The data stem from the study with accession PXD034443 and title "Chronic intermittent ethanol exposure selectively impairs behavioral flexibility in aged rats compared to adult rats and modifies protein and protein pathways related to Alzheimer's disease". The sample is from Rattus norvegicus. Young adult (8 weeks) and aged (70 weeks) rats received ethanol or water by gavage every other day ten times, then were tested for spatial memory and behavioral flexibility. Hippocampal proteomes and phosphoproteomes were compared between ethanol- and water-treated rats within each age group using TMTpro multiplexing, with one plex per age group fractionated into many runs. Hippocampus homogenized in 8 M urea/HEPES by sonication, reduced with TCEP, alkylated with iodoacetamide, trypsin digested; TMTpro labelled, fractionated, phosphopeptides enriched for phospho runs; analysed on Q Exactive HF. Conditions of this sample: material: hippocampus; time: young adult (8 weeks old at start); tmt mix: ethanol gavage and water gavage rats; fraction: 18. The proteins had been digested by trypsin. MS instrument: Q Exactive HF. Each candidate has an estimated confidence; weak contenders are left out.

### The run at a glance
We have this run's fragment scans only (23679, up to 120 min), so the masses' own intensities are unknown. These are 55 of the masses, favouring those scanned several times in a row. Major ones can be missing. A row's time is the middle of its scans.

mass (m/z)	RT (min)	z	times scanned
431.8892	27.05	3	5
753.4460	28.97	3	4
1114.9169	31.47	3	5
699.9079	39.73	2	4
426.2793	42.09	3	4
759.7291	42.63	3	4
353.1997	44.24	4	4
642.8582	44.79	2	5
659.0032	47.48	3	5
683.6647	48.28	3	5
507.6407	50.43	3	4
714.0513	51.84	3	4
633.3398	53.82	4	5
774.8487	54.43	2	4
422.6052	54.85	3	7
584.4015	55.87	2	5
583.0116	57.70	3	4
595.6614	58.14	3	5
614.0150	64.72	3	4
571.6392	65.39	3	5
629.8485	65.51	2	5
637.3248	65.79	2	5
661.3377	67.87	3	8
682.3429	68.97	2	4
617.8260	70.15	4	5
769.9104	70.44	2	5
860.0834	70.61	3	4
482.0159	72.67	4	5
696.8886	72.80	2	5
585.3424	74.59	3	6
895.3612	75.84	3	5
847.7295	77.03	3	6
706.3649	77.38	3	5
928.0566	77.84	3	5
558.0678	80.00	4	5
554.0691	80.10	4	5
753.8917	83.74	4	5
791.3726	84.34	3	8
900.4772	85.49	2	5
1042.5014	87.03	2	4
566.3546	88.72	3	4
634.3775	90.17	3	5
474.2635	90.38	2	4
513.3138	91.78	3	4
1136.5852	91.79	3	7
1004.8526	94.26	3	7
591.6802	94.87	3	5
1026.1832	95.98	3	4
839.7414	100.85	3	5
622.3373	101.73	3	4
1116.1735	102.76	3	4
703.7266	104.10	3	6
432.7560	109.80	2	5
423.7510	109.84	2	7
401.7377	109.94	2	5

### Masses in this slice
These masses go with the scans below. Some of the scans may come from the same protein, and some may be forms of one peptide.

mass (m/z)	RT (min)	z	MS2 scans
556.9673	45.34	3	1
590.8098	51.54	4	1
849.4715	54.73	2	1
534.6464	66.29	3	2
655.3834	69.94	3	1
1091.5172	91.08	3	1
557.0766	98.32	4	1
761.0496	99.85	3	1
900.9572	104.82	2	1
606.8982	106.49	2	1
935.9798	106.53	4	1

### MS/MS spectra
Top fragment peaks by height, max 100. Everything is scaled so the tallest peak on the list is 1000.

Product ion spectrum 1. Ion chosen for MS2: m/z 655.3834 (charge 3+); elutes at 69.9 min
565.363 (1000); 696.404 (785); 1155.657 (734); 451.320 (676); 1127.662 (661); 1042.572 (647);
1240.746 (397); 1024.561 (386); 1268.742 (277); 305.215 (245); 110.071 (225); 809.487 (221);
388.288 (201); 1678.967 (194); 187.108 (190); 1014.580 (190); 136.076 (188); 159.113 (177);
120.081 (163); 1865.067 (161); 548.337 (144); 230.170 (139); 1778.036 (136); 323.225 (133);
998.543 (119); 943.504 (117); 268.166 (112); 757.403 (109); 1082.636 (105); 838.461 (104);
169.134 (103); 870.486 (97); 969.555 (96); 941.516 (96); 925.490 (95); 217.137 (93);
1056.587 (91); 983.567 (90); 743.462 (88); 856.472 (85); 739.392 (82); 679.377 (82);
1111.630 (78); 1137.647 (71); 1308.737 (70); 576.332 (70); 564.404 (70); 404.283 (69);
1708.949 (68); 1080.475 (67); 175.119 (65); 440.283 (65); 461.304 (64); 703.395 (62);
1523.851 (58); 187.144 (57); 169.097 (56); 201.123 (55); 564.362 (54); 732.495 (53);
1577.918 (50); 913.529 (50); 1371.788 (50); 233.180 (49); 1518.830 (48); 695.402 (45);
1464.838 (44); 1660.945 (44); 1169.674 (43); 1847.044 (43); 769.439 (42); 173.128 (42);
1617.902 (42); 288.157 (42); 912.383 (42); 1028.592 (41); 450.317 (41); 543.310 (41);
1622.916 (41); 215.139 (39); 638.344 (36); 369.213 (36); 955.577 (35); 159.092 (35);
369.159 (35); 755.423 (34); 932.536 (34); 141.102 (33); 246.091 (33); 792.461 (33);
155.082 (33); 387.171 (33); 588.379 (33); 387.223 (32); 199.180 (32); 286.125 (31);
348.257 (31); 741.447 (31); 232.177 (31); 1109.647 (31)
Match: VSVTIRPGMTLLMNK(tmtpro) [confident, 99%]
Protein: D-dopachrome decarboxylase (Ddt, P80254)
Fragment assignments:
  565.363 y2
  696.404 y3
  1155.657 b11
  451.320 y1
  1127.662 a11
  1042.572 b10
  1240.746 a12
  1024.561 b10-H2O
  1268.742 b12
  305.215 whole tag
  809.487 y4
  1678.967 y12
  187.108 b2
  1014.580 a10
  159.113 a2
  1865.067 y14
  548.337 y2-NH3
  1778.036 y13
  268.166 b3-H2O
  941.516 b9
  679.377 y3-NH3
  1137.647 b11-H2O
  1308.737 y9
  187.144 internal-TI-CO
  169.097 b2-H2O
  201.123 internal-VT
  1577.918 y11
  913.529 a9
  1464.838 y10
  1660.945 y12-H2O
  1847.044 y14-H2O
  173.128 internal-VT-CO
  288.157 internal-SVT
  215.139 internal-TI
  369.213 b4-H2O
  246.091 internal-MN
  155.082 internal-PG
  387.171 internal-PGMT
  387.223 b4

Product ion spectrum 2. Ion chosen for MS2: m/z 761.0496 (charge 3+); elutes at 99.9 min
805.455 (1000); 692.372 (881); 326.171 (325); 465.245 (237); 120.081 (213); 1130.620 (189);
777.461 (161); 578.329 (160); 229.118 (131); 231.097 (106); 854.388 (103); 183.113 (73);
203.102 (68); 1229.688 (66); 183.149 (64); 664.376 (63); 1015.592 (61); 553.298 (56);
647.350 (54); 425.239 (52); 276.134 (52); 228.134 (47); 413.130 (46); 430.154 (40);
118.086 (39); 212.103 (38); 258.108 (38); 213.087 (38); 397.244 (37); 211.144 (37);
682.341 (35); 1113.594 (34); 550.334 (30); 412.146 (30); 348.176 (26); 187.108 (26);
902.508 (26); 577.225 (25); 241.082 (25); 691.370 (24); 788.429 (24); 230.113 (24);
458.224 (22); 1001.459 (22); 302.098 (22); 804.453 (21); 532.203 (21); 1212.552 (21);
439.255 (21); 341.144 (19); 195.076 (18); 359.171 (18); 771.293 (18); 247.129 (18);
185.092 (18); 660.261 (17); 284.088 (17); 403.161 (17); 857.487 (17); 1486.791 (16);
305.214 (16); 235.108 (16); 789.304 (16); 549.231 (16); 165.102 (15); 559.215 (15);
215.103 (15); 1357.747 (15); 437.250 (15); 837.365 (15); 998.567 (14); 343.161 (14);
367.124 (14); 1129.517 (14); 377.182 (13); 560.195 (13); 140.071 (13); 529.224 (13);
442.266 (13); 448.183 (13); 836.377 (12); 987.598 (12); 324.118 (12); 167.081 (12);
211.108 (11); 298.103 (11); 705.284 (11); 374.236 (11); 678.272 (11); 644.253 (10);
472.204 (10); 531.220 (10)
Match: (tmtpro)-C(cam)LNLPLDVQEGDFQTEV [confident, 99%]
Protein: Adhesion G protein-coupled receptor B3 (Adgrb3, D4A831)
Fragment assignments:
  805.455 b4
  692.372 b3
  326.171 internal-PLD
  465.245 b1
  120.081 F immonium
  1130.620 b7
  777.461 a4
  578.329 b2
  229.118 y2-H2O
  231.097 internal-TE
  203.102 internal-TE-CO
  1229.688 b8
  183.149 internal-LP-CO
  664.376 a3
  1015.592 b6
  553.298 internal-PLDVQ
  425.239 internal-PLDV
  276.134 internal-FQ
  228.134 internal-LN
  430.154 internal-QEGD
  118.086 y1
  212.103 internal-QT-H2O
  258.108 internal-QE
  213.087 internal-TE-H2O
  211.144 internal-LP
  682.341 internal-PLDVQE
  1113.594 b7-NH3
  550.334 a2
  348.176 y3
  187.108 internal-DV-CO
  902.508 b5
  788.429 b4-NH3
  230.113 internal-QT
  458.224 y4-H2O
  302.098 internal-EGD
  439.255 internal-LPLD
  359.171 internal-FQT-H2O
  247.129 y2
  284.088 internal-EGD-H2O
  1486.791 b10
  305.214 whole tag
  215.103 internal-DV
  1357.747 b9
  437.250 a1
  998.567 b6-NH3
  343.161 internal-DVQ
  377.182 internal-FQT
  448.183 internal-GDFQ
  987.598 a6
  472.204 internal-DVQE

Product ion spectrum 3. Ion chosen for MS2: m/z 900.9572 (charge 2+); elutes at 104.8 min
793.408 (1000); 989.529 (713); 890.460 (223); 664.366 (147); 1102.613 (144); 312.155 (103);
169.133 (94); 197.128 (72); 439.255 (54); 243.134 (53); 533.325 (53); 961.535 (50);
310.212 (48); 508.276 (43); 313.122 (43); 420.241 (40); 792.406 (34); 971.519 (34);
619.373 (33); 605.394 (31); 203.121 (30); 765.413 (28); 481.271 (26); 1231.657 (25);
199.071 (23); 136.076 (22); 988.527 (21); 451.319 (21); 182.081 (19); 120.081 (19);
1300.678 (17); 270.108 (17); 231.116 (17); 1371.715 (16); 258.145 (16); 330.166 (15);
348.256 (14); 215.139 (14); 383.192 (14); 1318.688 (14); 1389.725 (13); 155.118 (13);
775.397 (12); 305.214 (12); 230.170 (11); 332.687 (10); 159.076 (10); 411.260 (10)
Match: (tmtpro)-DLMEPVLESAVMY [confident, 99%]
Protein: Rab effector MyRIP (Myrip, Q7TNY7)
Fragment assignments:
  793.408 b4
  989.529 b6
  890.460 b5
  664.366 b3
  1102.613 b7
  312.155 internal-LES-H2O
  169.133 internal-PV-CO
  197.128 internal-PV
  439.255 internal-EPVL
  243.134 internal-LE
  533.325 b2
  961.535 a6
  310.212 internal-PVL
  313.122 y2
  420.241 b1
  971.519 b6-H2O
  203.121 internal-VM-CO
  765.413 a4
  1231.657 b8
  136.076 Y immonium
  182.081 y1
  1300.678 b9-H2O
  231.116 internal-VM
  1371.715 b10-H2O
  258.145 internal-SAV
  330.166 internal-LES
  215.139 internal-LE-CO
  1318.688 b9
  1389.725 b10
  775.397 b4-H2O
  305.214 whole tag
  159.076 internal-SA

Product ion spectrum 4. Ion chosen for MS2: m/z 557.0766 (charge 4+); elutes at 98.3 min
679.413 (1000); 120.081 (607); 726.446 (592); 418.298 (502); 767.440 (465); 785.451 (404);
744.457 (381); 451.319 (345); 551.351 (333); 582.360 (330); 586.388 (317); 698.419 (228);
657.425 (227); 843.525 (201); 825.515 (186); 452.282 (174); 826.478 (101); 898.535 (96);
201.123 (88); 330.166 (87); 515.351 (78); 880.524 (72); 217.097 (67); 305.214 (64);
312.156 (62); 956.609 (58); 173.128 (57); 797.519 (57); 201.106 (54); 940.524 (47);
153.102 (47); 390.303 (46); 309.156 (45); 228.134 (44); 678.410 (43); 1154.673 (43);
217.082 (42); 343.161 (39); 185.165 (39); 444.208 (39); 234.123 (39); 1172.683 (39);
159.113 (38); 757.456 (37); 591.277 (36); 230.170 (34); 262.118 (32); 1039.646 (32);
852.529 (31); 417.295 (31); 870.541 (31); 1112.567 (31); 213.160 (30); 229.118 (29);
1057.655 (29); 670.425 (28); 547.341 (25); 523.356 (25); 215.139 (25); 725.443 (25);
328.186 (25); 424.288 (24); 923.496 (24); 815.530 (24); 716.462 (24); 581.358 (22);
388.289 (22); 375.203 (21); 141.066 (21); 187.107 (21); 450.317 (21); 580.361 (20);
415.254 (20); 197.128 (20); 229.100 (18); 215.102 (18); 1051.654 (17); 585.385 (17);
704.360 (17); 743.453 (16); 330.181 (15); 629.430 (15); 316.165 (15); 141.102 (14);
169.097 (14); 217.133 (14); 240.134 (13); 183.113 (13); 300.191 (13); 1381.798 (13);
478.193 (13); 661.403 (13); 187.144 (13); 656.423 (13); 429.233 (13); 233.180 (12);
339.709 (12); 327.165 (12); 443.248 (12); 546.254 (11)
Match: (tmtpro)-LPAASVLTDINFPMK(tmtpro) [confident, 99%]
Protein: Adhesion G protein-coupled receptor B3 (Adgrb3, D4A831)
Fragment assignments:
  679.413 y3
  120.081 F immonium
  726.446 b5-H2O
  418.298 b1
  744.457 b5
  451.319 y1
  582.360 y2
  586.388 b3
  657.425 b4
  843.525 b6
  825.515 b6-H2O
  826.478 y4
  201.123 internal-DI-CO
  330.166 internal-LTD
  515.351 b2
  305.214 whole tag
  312.156 internal-LTD-H2O
  956.609 b7
  201.106 internal-PM-CO
  940.524 y5
  390.303 a1
  228.134 internal-IN
  1154.673 b9-H2O
  217.082 internal-TD
  343.161 internal-DIN
  185.165 internal-VL-CO
  444.208 internal-TDIN
  234.123 internal-NF-CO
  1172.683 b9
  159.113 internal-SV-CO
  262.118 internal-NF
  1039.646 b8-H2O
  213.160 internal-VL
  229.118 internal-DI
  1057.655 b8
  215.139 internal-LT
  923.496 y5-NH3
  815.530 a6
  716.462 a5
  375.203 internal-INF
  187.107 internal-SV
  197.128 internal-LT-H2O
  229.100 internal-PM
  629.430 a4
  141.102 internal-PA-CO
  169.097 internal-PA
  240.134 internal-PAA
  300.191 internal-SVL
  1381.798 b11-H2O
  661.403 y3-H2O
  187.144 internal-LT-CO
  429.233 internal-VLTD
  327.165 internal-PAAS
  443.248 internal-LTDI

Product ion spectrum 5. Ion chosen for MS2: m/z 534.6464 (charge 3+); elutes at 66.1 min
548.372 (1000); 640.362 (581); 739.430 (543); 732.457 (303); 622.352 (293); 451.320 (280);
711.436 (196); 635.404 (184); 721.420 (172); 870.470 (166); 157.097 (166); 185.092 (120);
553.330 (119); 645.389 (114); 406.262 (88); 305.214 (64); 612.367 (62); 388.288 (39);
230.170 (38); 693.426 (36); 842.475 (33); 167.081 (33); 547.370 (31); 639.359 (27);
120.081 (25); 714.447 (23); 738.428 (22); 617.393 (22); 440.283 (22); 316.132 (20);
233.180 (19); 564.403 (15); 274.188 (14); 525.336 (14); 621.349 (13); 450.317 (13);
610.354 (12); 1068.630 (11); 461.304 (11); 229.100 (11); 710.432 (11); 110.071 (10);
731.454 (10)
Match: (tmtpro)-TFSVMPSPK(tmtpro) [confident, 99%]
Protein: Tubulin beta-2A chain (Tubb2a, P85108) (or a close relative)
Fragment assignments:
  548.372 y2
  640.362 b3
  739.430 b4
  732.457 y4
  622.352 b3-H2O
  451.320 y1
  711.436 a4
  635.404 y3
  721.420 b4-H2O
  870.470 b5
  157.097 internal-PS-CO
  185.092 internal-PS
  553.330 b2
  406.262 b1
  305.214 whole tag
  612.367 a3
  842.475 a5
  167.081 internal-PS-H2O
  120.081 F immonium
  714.447 y4-H2O
  617.393 y3-H2O
  316.132 internal-MPS
  525.336 a2
  229.100 internal-MP

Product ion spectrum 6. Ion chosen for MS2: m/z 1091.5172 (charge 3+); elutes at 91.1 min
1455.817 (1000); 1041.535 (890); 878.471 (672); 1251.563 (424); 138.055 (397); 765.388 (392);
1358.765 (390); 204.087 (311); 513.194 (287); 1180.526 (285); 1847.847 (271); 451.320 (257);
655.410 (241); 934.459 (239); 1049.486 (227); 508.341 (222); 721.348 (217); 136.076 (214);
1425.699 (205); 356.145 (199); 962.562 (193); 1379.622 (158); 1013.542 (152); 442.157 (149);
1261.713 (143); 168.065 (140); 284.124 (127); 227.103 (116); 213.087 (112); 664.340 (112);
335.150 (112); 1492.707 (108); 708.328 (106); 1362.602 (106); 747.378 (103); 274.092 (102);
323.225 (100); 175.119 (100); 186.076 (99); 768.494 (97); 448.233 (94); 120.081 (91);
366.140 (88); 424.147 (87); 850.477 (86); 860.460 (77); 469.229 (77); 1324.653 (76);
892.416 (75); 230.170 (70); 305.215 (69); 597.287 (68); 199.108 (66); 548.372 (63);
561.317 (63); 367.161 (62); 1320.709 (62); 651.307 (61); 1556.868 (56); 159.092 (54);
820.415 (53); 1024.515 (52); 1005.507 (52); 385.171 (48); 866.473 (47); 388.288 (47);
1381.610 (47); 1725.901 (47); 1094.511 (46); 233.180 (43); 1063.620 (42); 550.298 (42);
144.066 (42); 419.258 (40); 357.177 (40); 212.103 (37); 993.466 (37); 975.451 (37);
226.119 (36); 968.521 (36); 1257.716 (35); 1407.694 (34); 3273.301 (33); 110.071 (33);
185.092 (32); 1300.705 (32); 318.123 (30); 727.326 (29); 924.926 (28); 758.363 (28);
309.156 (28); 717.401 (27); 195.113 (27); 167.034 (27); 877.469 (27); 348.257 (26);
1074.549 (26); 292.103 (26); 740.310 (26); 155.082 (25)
Match: (tmtpro)-NMNTLYPDATPEELQAMDNVC(cam)IIC(cam)R [confident, 99%]
Protein: E3 ubiquitin-protein ligase synoviolin (Syvn1, A6HZC1)
Fragment assignments:
  1041.535 b6
  878.471 b5
  1251.563 y10
  765.388 b4
  1180.526 y9
  1847.847 y15
  934.459 y7
  1049.486 y8
  721.348 y5
  136.076 Y immonium
  1425.699 b10
  356.145 internal-PEE
  1379.622 y11
  1013.542 a6
  284.124 internal-PDA
  227.103 internal-PE
  213.087 internal-PD
  664.340 b3
  335.150 y2
  1492.707 y12
  1362.602 y11-NH3
  747.378 b4-H2O
  175.119 y1
  448.233 y3
  850.477 a5
  860.460 b5-H2O
  469.229 internal-PEEL
  1324.653 b9
  305.215 whole tag
  597.287 internal-PEELQ
  199.108 internal-TP
  561.317 y4
  820.415 y6
  1024.515 b6-NH3
  385.171 internal-PDAT
  550.298 b2
  419.258 b1
  1407.694 b10-H2O
  185.092 internal-PD-CO
  318.123 y2-NH3

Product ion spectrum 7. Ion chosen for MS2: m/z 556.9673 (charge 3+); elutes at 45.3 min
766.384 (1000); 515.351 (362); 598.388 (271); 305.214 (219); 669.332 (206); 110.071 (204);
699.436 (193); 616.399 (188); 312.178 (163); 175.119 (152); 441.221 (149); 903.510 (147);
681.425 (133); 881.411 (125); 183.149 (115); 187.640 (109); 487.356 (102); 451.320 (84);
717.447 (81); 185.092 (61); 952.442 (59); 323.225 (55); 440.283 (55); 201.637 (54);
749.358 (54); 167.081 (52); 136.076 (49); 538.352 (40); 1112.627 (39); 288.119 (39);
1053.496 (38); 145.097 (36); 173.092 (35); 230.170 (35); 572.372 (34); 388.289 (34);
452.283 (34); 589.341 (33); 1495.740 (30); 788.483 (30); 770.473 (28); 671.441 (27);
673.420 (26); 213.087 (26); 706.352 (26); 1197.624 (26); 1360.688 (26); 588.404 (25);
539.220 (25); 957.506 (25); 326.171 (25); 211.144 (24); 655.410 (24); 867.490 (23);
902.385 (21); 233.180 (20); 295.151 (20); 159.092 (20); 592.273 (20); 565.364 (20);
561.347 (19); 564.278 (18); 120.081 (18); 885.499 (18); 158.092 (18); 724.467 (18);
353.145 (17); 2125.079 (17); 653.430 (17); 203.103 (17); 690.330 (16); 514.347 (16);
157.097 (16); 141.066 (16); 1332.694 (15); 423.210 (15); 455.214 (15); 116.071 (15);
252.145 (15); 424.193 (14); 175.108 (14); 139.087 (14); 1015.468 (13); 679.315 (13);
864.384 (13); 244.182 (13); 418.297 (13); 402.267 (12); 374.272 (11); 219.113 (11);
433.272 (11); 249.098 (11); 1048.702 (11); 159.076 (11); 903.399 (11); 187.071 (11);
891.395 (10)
Match: (tmtpro)-PLTTADPIDEHR [confident, 99%]
Protein: Kinesin-like protein KIF2A (Kif2a, Q9WV63)
Fragment assignments:
  766.384 y6
  515.351 b2
  598.388 b3-H2O
  305.214 whole tag
  669.332 y5
  110.071 H immonium
  699.436 b4-H2O
  616.399 b3
  312.178 y2
  175.119 y1
  441.221 y3
  903.510 b6
  881.411 y7
  183.149 internal-PI-CO
  487.356 a2
  717.447 b4
  185.092 internal-DP-CO
  952.442 y8
  749.358 y6-NH3
  288.119 internal-TAD
  1053.496 y9
  145.097 internal-TA-CO
  173.092 internal-TA
  788.483 b5
  770.473 b5-H2O
  213.087 internal-DP
  588.404 a3
  539.220 y4-NH3
  326.171 internal-DPI
  211.144 internal-PI
  295.151 y2-NH3
  592.273 internal-PIDEH
  885.499 b6-H2O
  158.092 y1-NH3
  203.103 internal-TT
  423.210 y3-H2O
  455.214 internal-PIDE
  424.193 y3-NH3
  175.108 internal-TT-CO
  864.384 y7-NH3
  402.267 b1
  374.272 a1
  159.076 internal-AD-CO
  187.071 internal-AD

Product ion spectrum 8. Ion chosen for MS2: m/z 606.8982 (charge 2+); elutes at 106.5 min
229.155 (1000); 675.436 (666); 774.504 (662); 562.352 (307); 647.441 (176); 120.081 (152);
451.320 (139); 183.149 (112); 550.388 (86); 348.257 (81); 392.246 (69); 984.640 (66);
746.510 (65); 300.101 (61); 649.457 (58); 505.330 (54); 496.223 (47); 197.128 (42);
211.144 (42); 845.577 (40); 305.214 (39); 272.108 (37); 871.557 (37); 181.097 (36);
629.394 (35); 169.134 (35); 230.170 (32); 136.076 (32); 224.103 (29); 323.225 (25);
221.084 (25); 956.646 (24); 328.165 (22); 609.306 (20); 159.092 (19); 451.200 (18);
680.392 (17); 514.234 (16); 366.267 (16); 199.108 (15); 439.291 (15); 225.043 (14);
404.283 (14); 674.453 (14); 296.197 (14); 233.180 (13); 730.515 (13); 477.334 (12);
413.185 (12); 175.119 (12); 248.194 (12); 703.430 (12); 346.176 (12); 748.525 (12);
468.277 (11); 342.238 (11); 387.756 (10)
Match: (tmtpro)-SLGIVPLPL [confident, 99%]
Protein: Microtubule-associated protein 1S (Map1s, P0C5W1)
Fragment assignments:
  229.155 y2
  675.436 b4
  774.504 b5
  562.352 b3
  647.441 a4
  392.246 b1
  984.640 b7
  746.510 a5
  505.330 b2
  197.128 internal-VP
  211.144 y2-H2O
  305.214 whole tag
  871.557 b6
  169.134 internal-VP-CO
  956.646 a7
  439.291 y4
  477.334 a2
  342.238 y3

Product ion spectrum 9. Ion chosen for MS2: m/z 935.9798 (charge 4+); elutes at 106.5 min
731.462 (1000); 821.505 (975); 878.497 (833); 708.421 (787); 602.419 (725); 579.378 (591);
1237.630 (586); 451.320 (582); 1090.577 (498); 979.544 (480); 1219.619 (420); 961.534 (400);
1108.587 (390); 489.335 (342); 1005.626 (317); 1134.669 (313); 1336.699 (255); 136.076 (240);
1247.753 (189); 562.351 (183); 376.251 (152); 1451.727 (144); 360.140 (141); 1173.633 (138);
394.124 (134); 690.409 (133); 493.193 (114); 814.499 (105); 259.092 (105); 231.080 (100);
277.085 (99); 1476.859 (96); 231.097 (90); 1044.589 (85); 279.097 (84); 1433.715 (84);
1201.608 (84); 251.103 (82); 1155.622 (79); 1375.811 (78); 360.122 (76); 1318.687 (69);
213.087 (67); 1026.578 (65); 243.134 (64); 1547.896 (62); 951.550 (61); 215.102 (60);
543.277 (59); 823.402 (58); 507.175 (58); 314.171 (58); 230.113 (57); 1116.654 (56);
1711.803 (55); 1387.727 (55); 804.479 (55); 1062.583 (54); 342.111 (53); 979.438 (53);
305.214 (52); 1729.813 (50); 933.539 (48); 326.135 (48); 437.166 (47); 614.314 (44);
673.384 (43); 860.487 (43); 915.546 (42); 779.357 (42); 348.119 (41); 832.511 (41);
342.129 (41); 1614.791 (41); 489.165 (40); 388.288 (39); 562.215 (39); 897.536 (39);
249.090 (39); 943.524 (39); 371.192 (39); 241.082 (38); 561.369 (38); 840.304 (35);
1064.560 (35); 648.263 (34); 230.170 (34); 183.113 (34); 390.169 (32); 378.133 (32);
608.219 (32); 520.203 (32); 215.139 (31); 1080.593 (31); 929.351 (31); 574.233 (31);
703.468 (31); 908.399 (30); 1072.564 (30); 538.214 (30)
Match: (tmtpro)-ALLEM(ox)TEEVDYDVDSYATQLEAILEQK(tmtpro) [confident, 99%]
Protein: Kinesin-like protein KIF2A (Kif2a, Q9WV63)
Fragment assignments:
  731.462 b4
  821.505 y4
  878.497 b5
  708.421 y3
  602.419 b3
  579.378 y2
  1237.630 b8
  451.320 y1
  1090.577 b7-H2O
  979.544 b6
  1219.619 b8-H2O
  961.534 b6-H2O
  1108.587 b7
  489.335 b2
  1005.626 y6
  1134.669 y7
  1336.699 b9
  136.076 Y immonium
  1247.753 y8
  562.351 y2-NH3
  376.251 b1
  1451.727 b10
  360.140 internal-TEE
  1173.633 b8-CH4SO
  394.124 internal-DYD
  690.409 y3-H2O
  493.193 internal-VDYD
  814.499 b5-CH4SO
  259.092 internal-EE
  231.080 internal-M(ox)T-H2O
  277.085 internal-EM(ox)
  1476.859 y10
  231.097 internal-TE
  1044.589 b7-CH4SO
  279.097 internal-DY
  1433.715 b10-H2O
  251.103 internal-SY
  1375.811 y9
  360.122 internal-EM(ox)T-H2O
  1318.687 b9-H2O
  213.087 internal-TE-H2O
  243.134 internal-LE
  1547.896 y11
  951.550 a6
  215.102 internal-VD
  507.175 internal-EM(ox)TE
  314.171 internal-LEA
  230.113 internal-TQ
  1116.654 y7-H2O
  1711.803 b12-H2O
  1387.727 b10-CH4SO
  804.479 y4-NH3
  305.214 whole tag
  1729.813 b12
  437.166 internal-DSYA
  860.487 b5-H2O
  915.546 b6-CH4SO
  342.129 internal-TEE-H2O
  1614.791 b11
  249.090 internal-M(ox)T
  371.192 internal-QLE
  241.082 internal-EE-H2O
  561.369 y2-H2O
  390.169 internal-LEM(ox)
  378.133 internal-EM(ox)T
  215.139 internal-LE-CO
  1080.593 a7
  703.468 a4

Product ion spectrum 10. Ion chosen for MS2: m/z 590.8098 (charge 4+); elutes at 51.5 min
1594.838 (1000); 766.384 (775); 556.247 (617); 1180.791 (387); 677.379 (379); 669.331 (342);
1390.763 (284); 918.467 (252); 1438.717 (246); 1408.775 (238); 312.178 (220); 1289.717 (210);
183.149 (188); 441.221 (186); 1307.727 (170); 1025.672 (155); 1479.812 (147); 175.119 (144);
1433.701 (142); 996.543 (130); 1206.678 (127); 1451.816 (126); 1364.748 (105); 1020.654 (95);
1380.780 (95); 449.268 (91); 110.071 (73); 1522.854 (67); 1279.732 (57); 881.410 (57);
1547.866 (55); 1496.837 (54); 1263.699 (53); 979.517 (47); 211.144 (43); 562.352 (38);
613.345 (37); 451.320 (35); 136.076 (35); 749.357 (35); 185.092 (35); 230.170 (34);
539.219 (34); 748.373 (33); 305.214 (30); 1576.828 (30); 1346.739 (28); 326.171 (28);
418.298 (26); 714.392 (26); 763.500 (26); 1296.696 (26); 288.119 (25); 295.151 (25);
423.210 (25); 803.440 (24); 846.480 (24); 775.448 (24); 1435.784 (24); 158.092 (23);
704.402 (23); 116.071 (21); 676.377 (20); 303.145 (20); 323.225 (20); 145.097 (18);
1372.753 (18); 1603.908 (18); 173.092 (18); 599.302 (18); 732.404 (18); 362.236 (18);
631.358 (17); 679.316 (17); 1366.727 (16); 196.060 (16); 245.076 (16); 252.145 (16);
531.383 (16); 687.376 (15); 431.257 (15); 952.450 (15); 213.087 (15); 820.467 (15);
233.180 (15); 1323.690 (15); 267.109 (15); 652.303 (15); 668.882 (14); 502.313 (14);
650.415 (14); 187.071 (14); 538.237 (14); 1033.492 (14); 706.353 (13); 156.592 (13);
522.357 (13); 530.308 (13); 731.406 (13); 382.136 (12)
Relative to scan 7, the neutral mass is about 691.33 Da heavier. Recurring here: that scan's y1, y2, y3, y5, y6, y7 and y8. Moved by the same mass: scan 7's b2 to 1206.678 (b8 here), b3 to 1307.727 (b9 here), b4 to 1408.775 (b10 here), b5 to 1479.812 (b11 here), b6 to 1594.838 (b12 here).
Match: (tmtpro)-GSLDYRPLTTADPIDEHR [confident, 99%]
Protein: Kinesin-like protein KIF2A (Kif2a, Q9WV63)
Fragment assignments:
  1594.838 b12
  766.384 y6
  556.247 y4
  677.379 b4
  669.331 y5
  1390.763 b10-H2O
  1408.775 b10
  312.178 y2
  1289.717 b9-H2O
  183.149 internal-PL-CO
  441.221 y3
  1307.727 b9
  1479.812 b11
  175.119 y1
  996.543 b6
  1206.678 b8
  1451.816 a11
  1380.780 a10
  449.268 b2
  110.071 H immonium
  1279.732 a9
  881.410 y7
  979.517 b6-NH3
  211.144 internal-PL
  562.352 b3
  136.076 Y immonium
  749.357 y6-NH3
  185.092 internal-DP-CO
  539.219 y4-NH3
  748.373 y6-H2O
  305.214 whole tag
  1576.828 b12-H2O
  326.171 internal-DPI
  288.119 internal-TAD
  295.151 y2-NH3
  423.210 y11^3+
  158.092 y1-NH3
  145.097 internal-TA-CO
  173.092 internal-TA
  599.302 internal-PLTTAD
  362.236 b1
  245.076 internal-DE
  431.257 b2-H2O
  952.450 y8
  213.087 internal-DP
  267.109 internal-EH
  652.303 y5-NH3
  187.071 internal-AD
  538.237 y4-H2O
  156.592 y2^2+
  530.308 internal-YRPL
  731.406 b11-H2O^2+
  382.136 internal-DEH

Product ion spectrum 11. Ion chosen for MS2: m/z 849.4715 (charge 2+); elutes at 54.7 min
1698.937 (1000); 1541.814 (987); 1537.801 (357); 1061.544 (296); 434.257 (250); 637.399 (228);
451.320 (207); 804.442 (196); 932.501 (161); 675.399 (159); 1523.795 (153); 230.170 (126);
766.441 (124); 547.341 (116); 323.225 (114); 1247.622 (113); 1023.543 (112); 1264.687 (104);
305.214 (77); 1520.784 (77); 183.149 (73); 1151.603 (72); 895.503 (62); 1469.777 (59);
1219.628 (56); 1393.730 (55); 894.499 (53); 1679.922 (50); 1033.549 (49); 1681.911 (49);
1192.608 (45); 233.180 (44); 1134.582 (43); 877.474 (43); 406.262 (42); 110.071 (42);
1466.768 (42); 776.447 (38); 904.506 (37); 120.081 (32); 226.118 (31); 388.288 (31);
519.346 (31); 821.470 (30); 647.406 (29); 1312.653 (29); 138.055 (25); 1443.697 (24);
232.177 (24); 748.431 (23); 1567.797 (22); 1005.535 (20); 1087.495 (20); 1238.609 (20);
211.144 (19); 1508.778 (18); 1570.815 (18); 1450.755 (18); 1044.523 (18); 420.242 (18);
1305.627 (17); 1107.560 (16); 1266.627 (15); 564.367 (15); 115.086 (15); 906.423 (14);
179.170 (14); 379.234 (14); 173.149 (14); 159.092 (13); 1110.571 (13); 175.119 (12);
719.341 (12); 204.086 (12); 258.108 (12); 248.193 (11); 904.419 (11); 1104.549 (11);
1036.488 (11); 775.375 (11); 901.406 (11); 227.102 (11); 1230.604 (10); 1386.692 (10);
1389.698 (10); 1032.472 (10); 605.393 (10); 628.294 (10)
Match: (tmtpro)-ELQEQEWK(tmtpro) [confident, 99%]
Protein: Intersectin 2 (Itsn2, A0A8I6A8K6)
Fragment assignments:
  1061.544 b6
  434.257 b1
  637.399 y2
  451.320 y1
  804.442 b4
  932.501 b5
  675.399 b3
  766.441 y3
  547.341 b2
  1247.622 b7
  1023.543 y5
  1264.687 y7
  305.214 whole tag
  1151.603 y6
  1219.628 a7
  894.499 y4
  1033.549 a6
  1134.582 y6-NH3
  877.474 y4-NH3
  406.262 a1
  776.447 a4
  904.506 a5
  519.346 a2
  647.406 a3
  748.431 y3-H2O
  1005.535 y5-H2O
  1044.523 b6-NH3
  159.092 W immonium
  1230.604 b7-NH3

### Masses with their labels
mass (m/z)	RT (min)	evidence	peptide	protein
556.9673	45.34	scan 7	(tmtpro)-PLTTADPIDEHR	Kif2a
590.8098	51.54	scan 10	(tmtpro)-GSLDYRPLTTADPIDEHR	Kif2a
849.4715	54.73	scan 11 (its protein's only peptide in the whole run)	(tmtpro)-ELQEQEWK(tmtpro)	Itsn2 (rests on one peptide)
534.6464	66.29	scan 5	(tmtpro)-TFSVMPSPK(tmtpro)	Tubb2a (or a close relative)
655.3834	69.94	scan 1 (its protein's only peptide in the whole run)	VSVTIRPGMTLLMNK(tmtpro)	Ddt (rests on one peptide)
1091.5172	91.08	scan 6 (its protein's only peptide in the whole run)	(tmtpro)-NMNTLYPDATPEELQAMDNVC(cam)IIC(cam)R	Syvn1 (rests on one peptide)
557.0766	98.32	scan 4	(tmtpro)-LPAASVLTDINFPMK(tmtpro)	Adgrb3
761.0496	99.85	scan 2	(tmtpro)-C(cam)LNLPLDVQEGDFQTEV	Adgrb3
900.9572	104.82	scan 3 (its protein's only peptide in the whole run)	(tmtpro)-DLMEPVLESAVMY	Myrip (rests on one peptide)
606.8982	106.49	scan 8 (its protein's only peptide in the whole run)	(tmtpro)-SLGIVPLPL	Map1s (rests on one peptide)
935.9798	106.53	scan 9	(tmtpro)-ALLEM(ox)TEEVDYDVDSYATQLEAILEQK(tmtpro)	Kif2a

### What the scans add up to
- Scans 2 and 4: 2 peptides of Adhesion G protein-coupled receptor B3 (Adgrb3, D4A831). These scans cover residues 709-723 and 1506-1522 of its 1522 residues.
- Scans 7, 9 and 10: 3 peptides of Kinesin-like protein KIF2A (Kif2a, Q9WV63). These scans cover residues 205-222 and 643-669 of its 705 residues.